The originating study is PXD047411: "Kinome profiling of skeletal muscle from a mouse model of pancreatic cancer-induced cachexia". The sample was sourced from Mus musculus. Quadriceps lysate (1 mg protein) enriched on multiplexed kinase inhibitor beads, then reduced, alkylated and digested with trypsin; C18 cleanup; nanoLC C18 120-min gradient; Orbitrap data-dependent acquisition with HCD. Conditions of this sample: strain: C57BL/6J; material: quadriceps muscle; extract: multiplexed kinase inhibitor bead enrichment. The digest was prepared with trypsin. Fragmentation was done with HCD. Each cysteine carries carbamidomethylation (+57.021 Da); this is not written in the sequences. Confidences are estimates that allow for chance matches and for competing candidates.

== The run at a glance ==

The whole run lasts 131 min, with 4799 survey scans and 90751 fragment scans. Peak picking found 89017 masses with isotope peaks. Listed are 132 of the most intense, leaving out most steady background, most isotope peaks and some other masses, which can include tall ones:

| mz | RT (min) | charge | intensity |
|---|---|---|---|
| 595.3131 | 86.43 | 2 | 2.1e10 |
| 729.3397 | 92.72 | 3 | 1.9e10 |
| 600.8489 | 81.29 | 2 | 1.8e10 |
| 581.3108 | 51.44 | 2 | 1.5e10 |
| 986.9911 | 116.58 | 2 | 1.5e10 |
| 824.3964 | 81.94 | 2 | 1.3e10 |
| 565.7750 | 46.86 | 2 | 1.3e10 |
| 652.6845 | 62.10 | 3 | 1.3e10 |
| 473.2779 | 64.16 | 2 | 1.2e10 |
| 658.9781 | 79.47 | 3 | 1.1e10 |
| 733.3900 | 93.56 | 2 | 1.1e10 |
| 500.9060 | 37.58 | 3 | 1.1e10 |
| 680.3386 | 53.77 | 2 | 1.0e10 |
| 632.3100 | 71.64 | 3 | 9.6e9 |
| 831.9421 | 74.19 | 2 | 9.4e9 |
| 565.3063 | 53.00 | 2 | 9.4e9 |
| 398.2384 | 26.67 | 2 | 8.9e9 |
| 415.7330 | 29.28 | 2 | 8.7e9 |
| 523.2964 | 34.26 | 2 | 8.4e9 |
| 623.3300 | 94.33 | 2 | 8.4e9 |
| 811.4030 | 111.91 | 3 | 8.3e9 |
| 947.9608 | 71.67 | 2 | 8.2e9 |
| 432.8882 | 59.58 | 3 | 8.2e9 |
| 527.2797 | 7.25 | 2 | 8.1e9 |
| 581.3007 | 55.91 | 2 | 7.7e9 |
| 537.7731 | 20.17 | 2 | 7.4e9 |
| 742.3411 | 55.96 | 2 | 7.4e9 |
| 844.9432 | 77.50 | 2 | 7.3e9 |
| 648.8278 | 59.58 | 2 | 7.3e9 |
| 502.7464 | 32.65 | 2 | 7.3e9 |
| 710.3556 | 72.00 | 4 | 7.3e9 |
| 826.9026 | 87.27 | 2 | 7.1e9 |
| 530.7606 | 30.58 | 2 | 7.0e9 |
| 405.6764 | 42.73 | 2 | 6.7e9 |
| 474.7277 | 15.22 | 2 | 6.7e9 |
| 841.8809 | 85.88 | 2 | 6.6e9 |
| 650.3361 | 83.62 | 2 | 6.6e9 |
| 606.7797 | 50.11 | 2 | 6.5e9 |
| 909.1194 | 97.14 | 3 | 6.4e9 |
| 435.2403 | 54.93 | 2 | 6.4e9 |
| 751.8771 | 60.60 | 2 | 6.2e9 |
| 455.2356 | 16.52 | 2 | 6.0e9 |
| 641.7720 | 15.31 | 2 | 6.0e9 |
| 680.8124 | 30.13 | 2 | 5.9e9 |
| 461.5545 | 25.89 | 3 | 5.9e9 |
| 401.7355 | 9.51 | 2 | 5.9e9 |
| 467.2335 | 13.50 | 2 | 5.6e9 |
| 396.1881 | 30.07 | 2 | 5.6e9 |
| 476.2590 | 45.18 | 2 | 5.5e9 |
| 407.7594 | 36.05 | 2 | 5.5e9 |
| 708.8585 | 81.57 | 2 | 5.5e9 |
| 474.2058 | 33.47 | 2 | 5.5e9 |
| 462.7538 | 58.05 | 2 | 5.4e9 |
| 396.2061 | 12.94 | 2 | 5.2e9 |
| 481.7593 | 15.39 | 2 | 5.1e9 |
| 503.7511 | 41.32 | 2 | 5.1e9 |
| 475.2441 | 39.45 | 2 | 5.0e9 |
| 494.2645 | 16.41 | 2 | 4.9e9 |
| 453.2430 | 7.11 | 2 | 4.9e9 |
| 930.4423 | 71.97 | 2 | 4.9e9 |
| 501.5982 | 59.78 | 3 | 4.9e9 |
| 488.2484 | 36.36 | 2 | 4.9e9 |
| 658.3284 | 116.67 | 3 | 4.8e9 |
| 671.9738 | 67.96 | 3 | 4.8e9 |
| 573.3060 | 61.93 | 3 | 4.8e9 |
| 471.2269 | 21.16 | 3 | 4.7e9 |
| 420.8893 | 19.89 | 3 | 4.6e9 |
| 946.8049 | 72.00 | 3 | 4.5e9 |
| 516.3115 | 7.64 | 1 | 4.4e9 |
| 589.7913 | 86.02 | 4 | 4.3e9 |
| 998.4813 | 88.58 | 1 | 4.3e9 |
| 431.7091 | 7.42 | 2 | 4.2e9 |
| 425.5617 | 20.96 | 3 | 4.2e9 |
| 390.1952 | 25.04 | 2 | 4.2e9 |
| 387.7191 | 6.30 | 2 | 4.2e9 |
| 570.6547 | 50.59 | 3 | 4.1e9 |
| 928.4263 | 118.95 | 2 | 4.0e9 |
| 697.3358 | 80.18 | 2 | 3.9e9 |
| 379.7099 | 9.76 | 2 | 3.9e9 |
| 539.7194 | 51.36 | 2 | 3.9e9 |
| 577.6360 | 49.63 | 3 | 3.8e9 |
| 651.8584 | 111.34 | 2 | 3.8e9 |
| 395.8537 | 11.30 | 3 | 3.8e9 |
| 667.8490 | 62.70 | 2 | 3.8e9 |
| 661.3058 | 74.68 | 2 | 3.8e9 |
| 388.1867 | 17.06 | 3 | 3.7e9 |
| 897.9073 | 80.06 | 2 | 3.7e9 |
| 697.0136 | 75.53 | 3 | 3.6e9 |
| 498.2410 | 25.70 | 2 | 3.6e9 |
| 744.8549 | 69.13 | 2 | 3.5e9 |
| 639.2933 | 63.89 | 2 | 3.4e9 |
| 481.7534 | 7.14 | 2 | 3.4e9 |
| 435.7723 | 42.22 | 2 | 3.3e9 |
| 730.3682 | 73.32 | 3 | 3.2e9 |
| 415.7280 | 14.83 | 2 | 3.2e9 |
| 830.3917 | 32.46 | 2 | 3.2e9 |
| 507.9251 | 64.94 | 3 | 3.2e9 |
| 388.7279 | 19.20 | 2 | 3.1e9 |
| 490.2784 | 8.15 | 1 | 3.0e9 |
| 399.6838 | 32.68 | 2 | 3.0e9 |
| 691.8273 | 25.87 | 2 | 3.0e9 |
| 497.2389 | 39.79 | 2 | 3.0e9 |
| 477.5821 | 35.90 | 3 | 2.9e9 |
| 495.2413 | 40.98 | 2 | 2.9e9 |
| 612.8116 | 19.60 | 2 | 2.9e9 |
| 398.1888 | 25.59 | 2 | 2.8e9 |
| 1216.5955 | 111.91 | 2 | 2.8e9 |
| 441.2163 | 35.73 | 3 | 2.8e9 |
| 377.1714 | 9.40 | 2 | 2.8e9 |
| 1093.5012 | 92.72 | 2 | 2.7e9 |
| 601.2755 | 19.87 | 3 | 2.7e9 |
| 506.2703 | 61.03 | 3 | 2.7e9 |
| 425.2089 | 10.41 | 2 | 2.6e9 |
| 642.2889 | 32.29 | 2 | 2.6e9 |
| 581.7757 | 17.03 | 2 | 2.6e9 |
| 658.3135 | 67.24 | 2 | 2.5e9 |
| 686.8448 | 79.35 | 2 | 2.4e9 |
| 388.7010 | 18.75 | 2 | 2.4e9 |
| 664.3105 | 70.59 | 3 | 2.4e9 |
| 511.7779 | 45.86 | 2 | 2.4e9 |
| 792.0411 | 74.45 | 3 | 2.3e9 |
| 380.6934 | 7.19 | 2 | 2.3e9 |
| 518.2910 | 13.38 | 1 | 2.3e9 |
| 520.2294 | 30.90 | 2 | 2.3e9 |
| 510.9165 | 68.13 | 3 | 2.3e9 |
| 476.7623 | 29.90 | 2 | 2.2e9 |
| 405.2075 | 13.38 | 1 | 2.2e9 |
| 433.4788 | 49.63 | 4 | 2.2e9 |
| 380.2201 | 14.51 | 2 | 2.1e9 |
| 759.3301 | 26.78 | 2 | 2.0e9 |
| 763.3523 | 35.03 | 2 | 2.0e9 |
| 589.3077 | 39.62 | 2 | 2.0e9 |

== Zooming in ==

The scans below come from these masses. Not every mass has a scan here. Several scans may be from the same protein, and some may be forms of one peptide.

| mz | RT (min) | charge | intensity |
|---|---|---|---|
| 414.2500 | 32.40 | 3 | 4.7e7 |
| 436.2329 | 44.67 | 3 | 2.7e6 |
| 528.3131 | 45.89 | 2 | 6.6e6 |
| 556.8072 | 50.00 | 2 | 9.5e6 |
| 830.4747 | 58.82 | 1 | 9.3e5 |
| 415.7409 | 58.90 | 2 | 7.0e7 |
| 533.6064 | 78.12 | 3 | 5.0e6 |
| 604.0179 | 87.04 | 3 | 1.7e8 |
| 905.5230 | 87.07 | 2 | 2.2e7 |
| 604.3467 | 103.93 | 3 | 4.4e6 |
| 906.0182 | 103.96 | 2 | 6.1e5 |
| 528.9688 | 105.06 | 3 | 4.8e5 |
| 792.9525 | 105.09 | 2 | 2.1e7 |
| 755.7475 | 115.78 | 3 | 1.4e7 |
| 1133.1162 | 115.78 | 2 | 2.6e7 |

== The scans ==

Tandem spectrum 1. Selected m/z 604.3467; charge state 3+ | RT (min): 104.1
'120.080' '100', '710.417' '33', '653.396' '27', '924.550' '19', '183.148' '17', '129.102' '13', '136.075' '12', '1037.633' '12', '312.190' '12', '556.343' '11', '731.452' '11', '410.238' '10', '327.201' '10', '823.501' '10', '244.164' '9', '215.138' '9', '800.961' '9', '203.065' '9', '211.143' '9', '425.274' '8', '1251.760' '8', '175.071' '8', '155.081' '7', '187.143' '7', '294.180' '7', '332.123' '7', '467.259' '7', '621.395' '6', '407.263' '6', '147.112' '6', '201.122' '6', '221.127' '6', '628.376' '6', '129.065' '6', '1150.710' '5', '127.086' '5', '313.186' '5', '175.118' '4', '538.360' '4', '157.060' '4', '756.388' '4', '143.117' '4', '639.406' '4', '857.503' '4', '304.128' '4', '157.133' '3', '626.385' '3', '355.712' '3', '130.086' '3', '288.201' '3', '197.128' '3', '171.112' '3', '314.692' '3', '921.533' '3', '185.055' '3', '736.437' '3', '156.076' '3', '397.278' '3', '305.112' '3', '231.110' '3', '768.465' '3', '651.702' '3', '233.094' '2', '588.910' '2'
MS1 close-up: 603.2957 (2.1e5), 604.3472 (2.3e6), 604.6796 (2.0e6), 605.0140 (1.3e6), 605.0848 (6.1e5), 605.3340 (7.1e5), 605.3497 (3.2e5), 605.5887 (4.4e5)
Fragment annotation: 147.112 y1; 244.164 y2; 556.343 y5; 653.396 y6; 327.201 y6^2+; 710.417 y7; 355.712 y7^2+; 823.501 y8; 924.550 y9; 1037.633 y10; 1150.710 y11; 1251.760 y12; 626.385 y12^2+; 731.452 y14^2+; 203.065 b2; 129.102 y1-H2O; 130.086 y1-NH3; 185.055 b2-H2O; 332.123 b3-H2O; 756.388 b7-H2O; 175.071 a2; 127.086 int(GP-CO); 143.117 int(LG-CO); 155.081 int(GP); 171.112 int(LG); 183.148 int(PI-CO); 187.143 int(IT-CO); 197.128 int(IT-H2O); 211.143 int(PI); 215.138 int(IT); 294.180 int(PIT-H2O); 312.190 int(PIT); 313.186 int(PSK); 410.238 int(PPSK); 425.274 int(PITI); 538.360 int(PITII); 639.406 int(PITIIT); 120.080 immonium F
Hits:
* N[+0.9840]SFPITIITLGPPSKPK: firm, 98%

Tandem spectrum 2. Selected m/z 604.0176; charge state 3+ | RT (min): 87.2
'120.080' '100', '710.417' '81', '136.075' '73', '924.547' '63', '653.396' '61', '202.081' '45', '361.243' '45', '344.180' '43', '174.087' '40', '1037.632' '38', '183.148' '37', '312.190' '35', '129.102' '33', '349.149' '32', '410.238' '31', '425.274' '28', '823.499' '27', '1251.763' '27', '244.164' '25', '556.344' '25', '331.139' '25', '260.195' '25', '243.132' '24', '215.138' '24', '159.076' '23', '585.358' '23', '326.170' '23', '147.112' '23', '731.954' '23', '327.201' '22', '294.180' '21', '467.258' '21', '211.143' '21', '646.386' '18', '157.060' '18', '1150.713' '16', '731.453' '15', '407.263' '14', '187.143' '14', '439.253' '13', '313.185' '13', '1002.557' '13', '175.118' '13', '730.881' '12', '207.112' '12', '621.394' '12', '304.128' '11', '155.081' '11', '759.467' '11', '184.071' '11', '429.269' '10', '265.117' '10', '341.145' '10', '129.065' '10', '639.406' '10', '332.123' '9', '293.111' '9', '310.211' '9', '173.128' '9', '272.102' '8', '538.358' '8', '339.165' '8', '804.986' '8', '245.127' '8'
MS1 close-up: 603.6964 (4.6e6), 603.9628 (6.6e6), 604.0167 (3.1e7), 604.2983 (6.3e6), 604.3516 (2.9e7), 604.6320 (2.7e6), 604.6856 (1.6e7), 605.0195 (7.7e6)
Against scan 1, this peptide measures about 0.99 Da lighter. Recurring here: scan 1's y6^2+, y7, y8, y9, y10, y11, y12 and y14^2+. Shifted by that mass: that scan's b2 to 202.081.
Fragment annotation: 147.112 y1; 244.164 y2; 556.344 y5; 653.396 y6; 327.201 y6^2+; 710.417 y7; 823.499 y8; 924.547 y9; 1037.632 y10; 1150.713 y11; 1251.763 y12; 731.453 y14^2+; 804.986 y15^2+; 202.081 b2; 349.149 b3; 129.102 y1-H2O; 184.071 b2-H2O; 331.139 b3-H2O; 332.123 b3-NH3; 174.087 a2; 155.081 int(GP); 183.148 int(PI-CO); 187.143 int(IT-CO); 211.143 int(PI); 215.138 int(IT); 245.127 int(FP); 294.180 int(PIT-H2O); 312.190 int(PIT); 313.185 int(PSK); 339.165 int(GPPS); 410.238 int(PPSK); 425.274 int(PITI); 429.269 int(TIIT); 538.358 int(PITII); 639.406 int(PITIIT); 120.080 immonium F; 731.954 y14^2+ 13C
Hits:
* NSFPITIITLGPPSKPK: firm, 99%

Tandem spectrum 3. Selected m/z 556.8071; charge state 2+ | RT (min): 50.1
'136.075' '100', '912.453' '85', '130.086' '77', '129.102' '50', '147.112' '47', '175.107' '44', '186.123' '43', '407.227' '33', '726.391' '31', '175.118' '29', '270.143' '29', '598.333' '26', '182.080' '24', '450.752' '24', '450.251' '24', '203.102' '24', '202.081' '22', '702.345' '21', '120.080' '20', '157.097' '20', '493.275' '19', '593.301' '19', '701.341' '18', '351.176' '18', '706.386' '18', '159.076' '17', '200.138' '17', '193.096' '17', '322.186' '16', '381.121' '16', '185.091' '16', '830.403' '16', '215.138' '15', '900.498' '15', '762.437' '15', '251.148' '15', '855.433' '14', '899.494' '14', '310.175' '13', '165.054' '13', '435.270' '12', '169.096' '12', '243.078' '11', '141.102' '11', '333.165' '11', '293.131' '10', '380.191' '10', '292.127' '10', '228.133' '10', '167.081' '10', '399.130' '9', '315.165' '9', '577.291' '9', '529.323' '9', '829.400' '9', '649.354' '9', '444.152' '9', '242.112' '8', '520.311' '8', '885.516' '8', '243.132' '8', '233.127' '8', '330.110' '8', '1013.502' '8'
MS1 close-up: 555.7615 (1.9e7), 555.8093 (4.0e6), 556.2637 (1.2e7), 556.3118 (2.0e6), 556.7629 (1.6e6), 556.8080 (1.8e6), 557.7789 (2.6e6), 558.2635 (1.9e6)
Fragment annotation: 147.112 y1; 310.175 y2; 407.227 y3; 520.311 y4; 649.354 y5; 762.437 y6; 899.494 y7; 450.251 y7^2+; 351.176 b3; 593.301 b5; 706.386 b6; 129.102 y1-H2O; 130.086 y1-NH3; 333.165 b3-H2O; 186.123 a2; 380.191 int(HLE); 493.275 int(HLEL); 136.075 immonium Y; 450.752 y7^2+ 13C; 900.498 y7 13C
Hits:
* NVHLELPYK: firm, 99%

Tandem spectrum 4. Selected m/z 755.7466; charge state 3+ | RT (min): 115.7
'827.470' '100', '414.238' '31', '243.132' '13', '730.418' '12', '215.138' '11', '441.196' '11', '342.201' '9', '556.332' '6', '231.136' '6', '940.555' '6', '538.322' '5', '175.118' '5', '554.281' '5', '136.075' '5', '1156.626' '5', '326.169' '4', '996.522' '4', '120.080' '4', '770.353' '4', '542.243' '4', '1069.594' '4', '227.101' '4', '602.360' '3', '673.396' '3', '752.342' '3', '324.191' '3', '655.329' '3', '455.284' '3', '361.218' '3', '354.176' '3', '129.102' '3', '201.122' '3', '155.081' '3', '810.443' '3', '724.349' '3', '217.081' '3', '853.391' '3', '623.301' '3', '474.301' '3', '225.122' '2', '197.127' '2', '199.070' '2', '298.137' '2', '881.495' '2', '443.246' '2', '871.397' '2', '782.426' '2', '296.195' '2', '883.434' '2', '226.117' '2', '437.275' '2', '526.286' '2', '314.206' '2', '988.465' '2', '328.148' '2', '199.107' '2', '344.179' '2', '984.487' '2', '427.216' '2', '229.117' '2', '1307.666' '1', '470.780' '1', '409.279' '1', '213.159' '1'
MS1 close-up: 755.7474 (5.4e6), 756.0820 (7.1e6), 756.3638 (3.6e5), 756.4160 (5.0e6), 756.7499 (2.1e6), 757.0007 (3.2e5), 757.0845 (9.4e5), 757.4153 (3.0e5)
Fragment annotation: 175.118 y1; 361.218 y3; 474.301 y4; 602.360 y5; 673.396 y6; 730.418 y7; 827.470 y8; 414.238 y8^2+; 940.555 y9; 470.780 y9^2+; 1069.594 y10; 1156.626 y11; 243.132 b2; 342.201 b3; 455.284 b4; 556.332 b5; 782.426 b7; 881.495 b8; 996.522 b9; 810.443 y8-NH3; 225.122 b2-H2O; 324.191 b3-H2O; 437.275 b4-H2O; 538.322 b5-H2O; 1307.666 b12-H2O; 215.138 a2; 314.206 a3; 155.081 int(PG); 199.070 int(SE-H2O); 199.107 int(TP); 201.122 int(LS); 213.159 int(LV); 217.081 int(SE); 226.117 int(PGA); 227.101 int(PE); 229.117 int(EV); 326.169 int(PEV); 328.148 int(TPE); 354.176 int(PGAQ); 427.216 int(TPEV); 441.196 int(PEVD); 443.246 int(LSEI); 554.281 int(PEVDL)
Hits:
* ELVITPEVDLSEIPGAQISVR: firm, 99%

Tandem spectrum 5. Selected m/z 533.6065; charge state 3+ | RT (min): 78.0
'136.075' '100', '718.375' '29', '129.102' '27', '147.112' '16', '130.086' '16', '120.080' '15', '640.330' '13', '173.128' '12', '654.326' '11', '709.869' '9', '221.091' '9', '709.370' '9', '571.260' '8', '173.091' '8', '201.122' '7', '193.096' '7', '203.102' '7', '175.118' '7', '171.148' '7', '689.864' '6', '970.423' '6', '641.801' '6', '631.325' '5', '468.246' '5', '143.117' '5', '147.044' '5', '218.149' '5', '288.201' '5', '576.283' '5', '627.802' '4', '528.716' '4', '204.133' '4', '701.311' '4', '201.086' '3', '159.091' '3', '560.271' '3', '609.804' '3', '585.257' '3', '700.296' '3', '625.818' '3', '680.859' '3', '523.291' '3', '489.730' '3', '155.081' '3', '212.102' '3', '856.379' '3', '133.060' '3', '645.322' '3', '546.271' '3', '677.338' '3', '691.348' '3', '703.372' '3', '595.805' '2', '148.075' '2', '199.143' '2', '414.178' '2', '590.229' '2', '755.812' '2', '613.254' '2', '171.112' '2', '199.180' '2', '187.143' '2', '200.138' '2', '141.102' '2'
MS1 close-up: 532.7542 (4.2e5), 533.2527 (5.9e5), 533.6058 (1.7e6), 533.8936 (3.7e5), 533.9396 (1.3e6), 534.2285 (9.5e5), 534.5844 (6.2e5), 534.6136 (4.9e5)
Fragment annotation: 147.112 y1; 218.149 y2; 640.330 y12^2+; 689.864 y13^2+; 718.375 y14^2+; 221.091 b2; 129.102 y1-H2O; 130.086 y1-NH3; 200.138 y2-H2O; 201.122 y2-NH3; 631.325 y12-H2O^2+; 680.859 y13-H2O^2+; 709.370 y14-H2O^2+; 193.096 a2; 143.117 int(VA-CO); 171.112 int(VA); 136.075 immonium Y; 709.869 y14-H2O^2+ 13C
Hits:
* YGVSEPLASNIIVAK, carrying a calcium ion in place of two protons (+37.947 Da) at an undetermined site: tentative, 40%
* another sequence or form: tentative, 60%

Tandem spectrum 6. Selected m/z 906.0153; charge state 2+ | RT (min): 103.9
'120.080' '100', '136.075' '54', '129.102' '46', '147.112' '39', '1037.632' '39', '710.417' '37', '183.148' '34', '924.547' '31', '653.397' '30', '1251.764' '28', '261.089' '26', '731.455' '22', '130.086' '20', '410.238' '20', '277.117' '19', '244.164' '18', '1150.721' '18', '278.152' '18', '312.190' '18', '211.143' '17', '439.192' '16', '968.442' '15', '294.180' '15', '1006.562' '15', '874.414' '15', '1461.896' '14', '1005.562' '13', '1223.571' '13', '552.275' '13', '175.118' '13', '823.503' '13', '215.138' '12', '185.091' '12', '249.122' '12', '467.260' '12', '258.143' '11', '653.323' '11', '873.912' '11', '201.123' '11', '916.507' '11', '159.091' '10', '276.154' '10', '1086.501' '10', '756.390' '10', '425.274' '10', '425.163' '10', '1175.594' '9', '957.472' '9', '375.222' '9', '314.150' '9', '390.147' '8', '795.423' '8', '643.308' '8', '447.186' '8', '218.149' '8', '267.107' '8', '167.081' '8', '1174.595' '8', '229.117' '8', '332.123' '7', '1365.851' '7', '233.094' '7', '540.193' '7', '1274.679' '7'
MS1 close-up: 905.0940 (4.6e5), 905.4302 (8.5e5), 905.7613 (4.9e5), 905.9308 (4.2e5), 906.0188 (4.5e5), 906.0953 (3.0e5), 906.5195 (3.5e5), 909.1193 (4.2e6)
The same neutral mass as scan 1, in a different charge state and at about the same time. Recurring here: scan 1's y6, y7, y8, y9, y10, y11, y12 and y14^2+.
Fragment annotation: 147.112 y1; 244.164 y2; 653.397 y6; 710.417 y7; 823.503 y8; 924.547 y9; 1037.632 y10; 1150.721 y11; 1251.764 y12; 1461.896 y14; 731.455 y14^2+; 447.186 b4; 129.102 y1-H2O; 130.086 y1-NH3; 332.123 b3-H2O; 643.308 b6-H2O; 756.390 b7-H2O; 167.081 int(PS-H2O); 183.148 int(PI-CO); 185.091 int(PS); 211.143 int(PI); 215.138 int(IT); 294.180 int(PIT-H2O); 312.190 int(PIT); 410.238 int(PPSK); 425.274 int(PITI); 120.080 immonium F
Hits:
* N[+0.9840]SFPITIITLGPPSKPK: firm, 98%

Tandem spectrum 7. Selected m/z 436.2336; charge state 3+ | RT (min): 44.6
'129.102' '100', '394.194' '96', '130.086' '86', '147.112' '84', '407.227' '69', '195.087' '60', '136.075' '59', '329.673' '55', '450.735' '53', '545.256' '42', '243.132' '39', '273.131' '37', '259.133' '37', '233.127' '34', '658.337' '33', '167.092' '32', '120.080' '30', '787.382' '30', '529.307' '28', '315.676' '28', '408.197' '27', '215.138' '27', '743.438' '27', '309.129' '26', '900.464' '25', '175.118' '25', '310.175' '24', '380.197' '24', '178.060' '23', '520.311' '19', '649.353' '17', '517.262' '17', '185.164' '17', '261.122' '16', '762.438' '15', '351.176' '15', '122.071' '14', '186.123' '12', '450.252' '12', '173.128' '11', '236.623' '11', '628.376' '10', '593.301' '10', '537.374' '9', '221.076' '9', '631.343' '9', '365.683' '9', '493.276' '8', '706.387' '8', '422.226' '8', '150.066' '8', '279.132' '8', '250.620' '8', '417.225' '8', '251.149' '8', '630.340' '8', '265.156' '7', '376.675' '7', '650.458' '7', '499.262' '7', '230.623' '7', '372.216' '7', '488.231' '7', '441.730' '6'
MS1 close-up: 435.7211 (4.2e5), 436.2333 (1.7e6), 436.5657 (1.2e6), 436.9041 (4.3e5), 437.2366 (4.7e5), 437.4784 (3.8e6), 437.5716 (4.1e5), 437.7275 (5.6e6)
Relative to scan 3, this peptide measures about 194.08 Da heavier. The peaks in common include scan 3's y1, y2, y3, y4, y5, y6 and y7^2+. Shifted by that mass: that scan's b3 to 545.256 (b5 here), b5 to 787.382 (b7 here), b6 to 900.464 (b8 here).
Fragment annotation: 147.112 y1; 310.175 y2; 407.227 y3; 520.311 y4; 649.353 y5; 762.438 y6; 450.252 y7^2+; 417.225 y10^3+; 195.087 b2; 309.129 b3; 408.197 b4; 545.256 b5; 273.131 b5^2+; 658.337 b6; 329.673 b6^2+; 787.382 b7; 394.194 b7^2+; 900.464 b8; 450.735 b8^2+; 499.262 b9^2+; 129.102 y1-H2O; 130.086 y1-NH3; 631.343 y5-H2O; 441.730 b8-H2O^2+; 167.092 a2; 517.262 a5; 630.340 a6; 215.138 int(LE-CO); 233.127 int(PY-CO); 243.132 int(LE); 251.149 int(HL); 261.122 int(PY); 351.176 int(HNV); 488.231 int(HNVH); 493.276 int(HLEL); 136.075 immonium Y
Hits:
* GHNVHLELPYK: firm, 99%

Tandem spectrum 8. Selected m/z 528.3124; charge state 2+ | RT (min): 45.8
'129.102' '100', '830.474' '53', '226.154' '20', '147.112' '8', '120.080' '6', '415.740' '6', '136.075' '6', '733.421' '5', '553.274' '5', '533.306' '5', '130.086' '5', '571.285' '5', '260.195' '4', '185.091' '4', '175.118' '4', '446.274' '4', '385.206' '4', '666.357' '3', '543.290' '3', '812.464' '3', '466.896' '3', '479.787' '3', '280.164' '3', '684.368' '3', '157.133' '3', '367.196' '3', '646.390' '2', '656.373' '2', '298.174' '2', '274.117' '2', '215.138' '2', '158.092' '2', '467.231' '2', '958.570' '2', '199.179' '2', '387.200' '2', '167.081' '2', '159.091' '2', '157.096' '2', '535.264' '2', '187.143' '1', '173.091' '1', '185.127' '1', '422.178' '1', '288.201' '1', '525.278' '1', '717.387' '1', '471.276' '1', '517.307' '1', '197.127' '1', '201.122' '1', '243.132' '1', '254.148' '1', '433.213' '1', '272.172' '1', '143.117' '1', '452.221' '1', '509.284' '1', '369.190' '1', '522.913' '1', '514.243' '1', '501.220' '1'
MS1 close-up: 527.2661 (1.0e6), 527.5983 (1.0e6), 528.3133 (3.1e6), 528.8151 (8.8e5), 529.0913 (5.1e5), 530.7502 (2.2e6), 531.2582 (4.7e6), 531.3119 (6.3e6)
Fragment annotation: 147.112 y1; 260.195 y2; 446.274 y3; 533.306 y4; 646.390 y5; 733.421 y6; 830.474 y7; 415.740 y7^2+; 958.570 y8; 479.787 y8^2+; 226.154 b2; 129.102 y1-H2O; 130.086 y1-NH3; 812.464 y7-H2O; 471.276 y8-NH3^2+; 280.164 int(PSI-H2O); 298.174 int(PSI); 369.190 int(ISW-H2O); 385.206 int(PSIS); 387.200 int(ISW); 571.285 int(PSISW); 684.368 int(PSISWL); 159.091 immonium W
Hits:
* PKPSISWLK: firm, 99%

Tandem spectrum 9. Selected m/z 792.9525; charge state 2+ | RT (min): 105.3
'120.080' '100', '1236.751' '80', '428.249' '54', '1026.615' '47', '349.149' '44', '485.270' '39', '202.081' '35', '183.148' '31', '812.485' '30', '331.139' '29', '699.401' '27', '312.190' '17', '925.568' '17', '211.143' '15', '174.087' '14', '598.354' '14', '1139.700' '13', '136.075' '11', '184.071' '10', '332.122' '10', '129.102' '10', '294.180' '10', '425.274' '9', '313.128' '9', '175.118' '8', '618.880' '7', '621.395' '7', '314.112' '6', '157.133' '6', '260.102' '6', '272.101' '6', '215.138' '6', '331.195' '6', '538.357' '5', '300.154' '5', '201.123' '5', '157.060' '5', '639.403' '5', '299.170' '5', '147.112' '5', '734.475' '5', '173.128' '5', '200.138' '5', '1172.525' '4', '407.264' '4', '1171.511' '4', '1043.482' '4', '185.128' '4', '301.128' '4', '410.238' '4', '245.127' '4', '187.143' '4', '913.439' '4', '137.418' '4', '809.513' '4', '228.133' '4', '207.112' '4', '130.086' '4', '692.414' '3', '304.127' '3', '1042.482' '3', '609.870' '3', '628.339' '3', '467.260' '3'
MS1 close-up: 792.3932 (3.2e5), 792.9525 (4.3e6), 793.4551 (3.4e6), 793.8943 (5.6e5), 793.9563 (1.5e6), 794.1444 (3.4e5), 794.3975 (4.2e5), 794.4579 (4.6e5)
Against scan 2, the neutral mass is about 225.14 Da lighter. Shared peaks include scan 2's b2, b3 and y1. Shifted by that mass: scan 2's y5 to 331.195 (y3 here), y6 to 428.249 (y4 here), y7 to 485.270 (y5 here), y8 to 598.354 (y6 here), y9 to 699.401 (y7 here).
Fragment annotation: 147.112 y1; 331.195 y3; 428.249 y4; 485.270 y5; 598.354 y6; 699.401 y7; 812.485 y8; 925.568 y9; 1026.615 y10; 1139.700 y11; 1236.751 y12; 618.880 y12^2+; 692.414 y13^2+; 202.081 b2; 349.149 b3; 129.102 y1-H2O; 130.086 y1-NH3; 410.238 y4-H2O; 467.260 y5-H2O; 609.870 y12-H2O^2+; 184.071 b2-H2O; 331.139 b3-H2O; 332.122 b3-NH3; 174.087 a2; 183.148 int(PI-CO); 187.143 int(IT-CO); 211.143 int(PI); 215.138 int(IT); 245.127 int(FP); 294.180 int(PIT-H2O); 312.190 int(PIT); 425.274 int(PITI); 538.357 int(PITII); 639.403 int(PITIIT); 120.080 immonium F
Hits:
* NSFPITIITLGPPSK: firm, 99%

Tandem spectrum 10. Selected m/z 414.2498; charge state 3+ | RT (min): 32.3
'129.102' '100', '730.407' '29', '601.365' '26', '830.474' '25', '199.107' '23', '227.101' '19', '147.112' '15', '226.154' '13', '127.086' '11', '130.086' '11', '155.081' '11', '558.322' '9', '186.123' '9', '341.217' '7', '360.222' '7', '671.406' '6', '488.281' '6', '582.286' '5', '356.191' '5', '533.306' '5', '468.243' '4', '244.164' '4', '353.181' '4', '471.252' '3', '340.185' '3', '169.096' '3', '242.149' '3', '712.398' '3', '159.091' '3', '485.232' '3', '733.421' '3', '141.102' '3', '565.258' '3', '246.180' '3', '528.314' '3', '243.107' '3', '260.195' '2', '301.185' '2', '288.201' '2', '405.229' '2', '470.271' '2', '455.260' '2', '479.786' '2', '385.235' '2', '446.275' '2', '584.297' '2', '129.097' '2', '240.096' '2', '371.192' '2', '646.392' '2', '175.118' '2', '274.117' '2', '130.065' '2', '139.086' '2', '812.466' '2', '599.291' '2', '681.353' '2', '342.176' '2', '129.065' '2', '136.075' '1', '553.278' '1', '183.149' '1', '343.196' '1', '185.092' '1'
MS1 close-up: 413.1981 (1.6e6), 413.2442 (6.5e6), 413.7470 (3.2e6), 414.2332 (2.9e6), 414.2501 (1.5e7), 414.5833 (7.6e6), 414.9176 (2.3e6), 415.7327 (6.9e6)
Against scan 8, this peptide measures about 185.12 Da heavier. Shared peaks include that scan's y1, y2, y3, y4, y5, y6, y7 and y8^2+.
Fragment annotation: 147.112 y1; 260.195 y2; 446.275 y3; 533.306 y4; 646.392 y5; 733.421 y6; 830.474 y7; 479.786 y8^2+; 528.314 y9^2+; 186.123 b2; 129.102 y1-H2O; 130.086 y1-NH3; 812.466 y7-H2O; 169.096 b2-NH3; 159.091 immonium W
Hits:
* GKPKPSISWLK: firm, 99%

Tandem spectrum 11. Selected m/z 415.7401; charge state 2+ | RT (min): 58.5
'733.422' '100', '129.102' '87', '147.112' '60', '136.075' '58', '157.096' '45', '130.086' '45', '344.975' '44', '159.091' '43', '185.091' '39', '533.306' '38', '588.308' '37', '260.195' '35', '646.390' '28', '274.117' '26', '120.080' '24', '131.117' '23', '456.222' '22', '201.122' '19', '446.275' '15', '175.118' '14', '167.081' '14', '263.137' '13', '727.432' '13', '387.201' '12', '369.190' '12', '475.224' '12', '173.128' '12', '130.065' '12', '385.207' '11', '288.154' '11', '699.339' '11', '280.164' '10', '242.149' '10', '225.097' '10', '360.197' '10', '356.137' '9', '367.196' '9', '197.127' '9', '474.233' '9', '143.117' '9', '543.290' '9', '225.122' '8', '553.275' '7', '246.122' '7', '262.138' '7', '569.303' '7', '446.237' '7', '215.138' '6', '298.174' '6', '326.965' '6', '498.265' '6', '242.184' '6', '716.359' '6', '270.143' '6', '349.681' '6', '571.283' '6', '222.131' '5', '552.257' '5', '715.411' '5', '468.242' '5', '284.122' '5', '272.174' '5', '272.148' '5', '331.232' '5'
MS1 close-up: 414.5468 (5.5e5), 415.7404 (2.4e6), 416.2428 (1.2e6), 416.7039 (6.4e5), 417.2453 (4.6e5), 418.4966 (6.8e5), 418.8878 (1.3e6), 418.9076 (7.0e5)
Against scan 8, the neutral mass is about 225.14 Da lighter. Shared peaks include that scan's y1, y2, y3, y4, y5 and y6.
Fragment annotation: 147.112 y1; 260.195 y2; 446.275 y3; 533.306 y4; 646.390 y5; 733.422 y6; 185.091 b2; 298.174 b3; 385.207 b4; 571.283 b5; 129.102 y1-H2O; 130.086 y1-NH3; 242.184 y2-H2O; 715.411 y6-H2O; 167.081 b2-H2O; 280.164 b3-H2O; 367.196 b4-H2O; 553.275 b5-H2O; 157.096 a2; 543.290 a5; 173.128 int(SI-CO); 201.122 int(SI); 246.122 int(SW-CO); 270.143 int(SIS-H2O); 274.117 int(SW); 288.154 int(SIS); 369.190 int(ISW-H2O); 387.201 int(ISW); 474.233 int(SISW); 159.091 immonium W
Hits:
* PSISWLK: firm, 99%

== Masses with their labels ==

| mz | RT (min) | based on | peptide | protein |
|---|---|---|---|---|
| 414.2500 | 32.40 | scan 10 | GKPKPSISWLK | Ttn |
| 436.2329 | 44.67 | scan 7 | GHNVHLELPYK | Ttn |
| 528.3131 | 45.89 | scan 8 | PKPSISWLK | Ttn |
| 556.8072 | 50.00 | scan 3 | NVHLELPYK | Ttn |
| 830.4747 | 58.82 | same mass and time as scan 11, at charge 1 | PSISWLK | Ttn (or a close relative) |
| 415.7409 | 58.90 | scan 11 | PSISWLK | Ttn (or a close relative) |
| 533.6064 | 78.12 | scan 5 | YGVSEPLASNIIVAK with a calcium ion in place of two protons (+37.947 Da) (unlocalised) (only a guess) | Ttn, if the peptide is right |
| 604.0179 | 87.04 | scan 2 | NSFPITIITLGPPSKPK | Ttn |
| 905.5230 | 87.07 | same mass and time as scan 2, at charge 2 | NSFPITIITLGPPSKPK | Ttn |
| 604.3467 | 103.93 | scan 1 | N[+0.9840]SFPITIITLGPPSKPK | Ttn |
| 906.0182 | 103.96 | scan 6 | N[+0.9840]SFPITIITLGPPSKPK | Ttn |
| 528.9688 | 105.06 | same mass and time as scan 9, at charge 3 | NSFPITIITLGPPSK | Ttn |
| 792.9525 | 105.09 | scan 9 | NSFPITIITLGPPSK | Ttn |
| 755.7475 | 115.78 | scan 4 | ELVITPEVDLSEIPGAQISVR | Ttn |
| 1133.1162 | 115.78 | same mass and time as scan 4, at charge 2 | ELVITPEVDLSEIPGAQISVR | Ttn |

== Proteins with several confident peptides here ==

- Scans 1, 2, 3, 4, 6, 7, 8, 9, 10 and 11: 8 peptides of Titin (Ttn, A2ASS6). These scans cover residues 29345-29365, 29367-29388 and 29434-29450 of its 35213 residues. 1 of the peptides could also come from a close relative. Scan 5 may belong here too.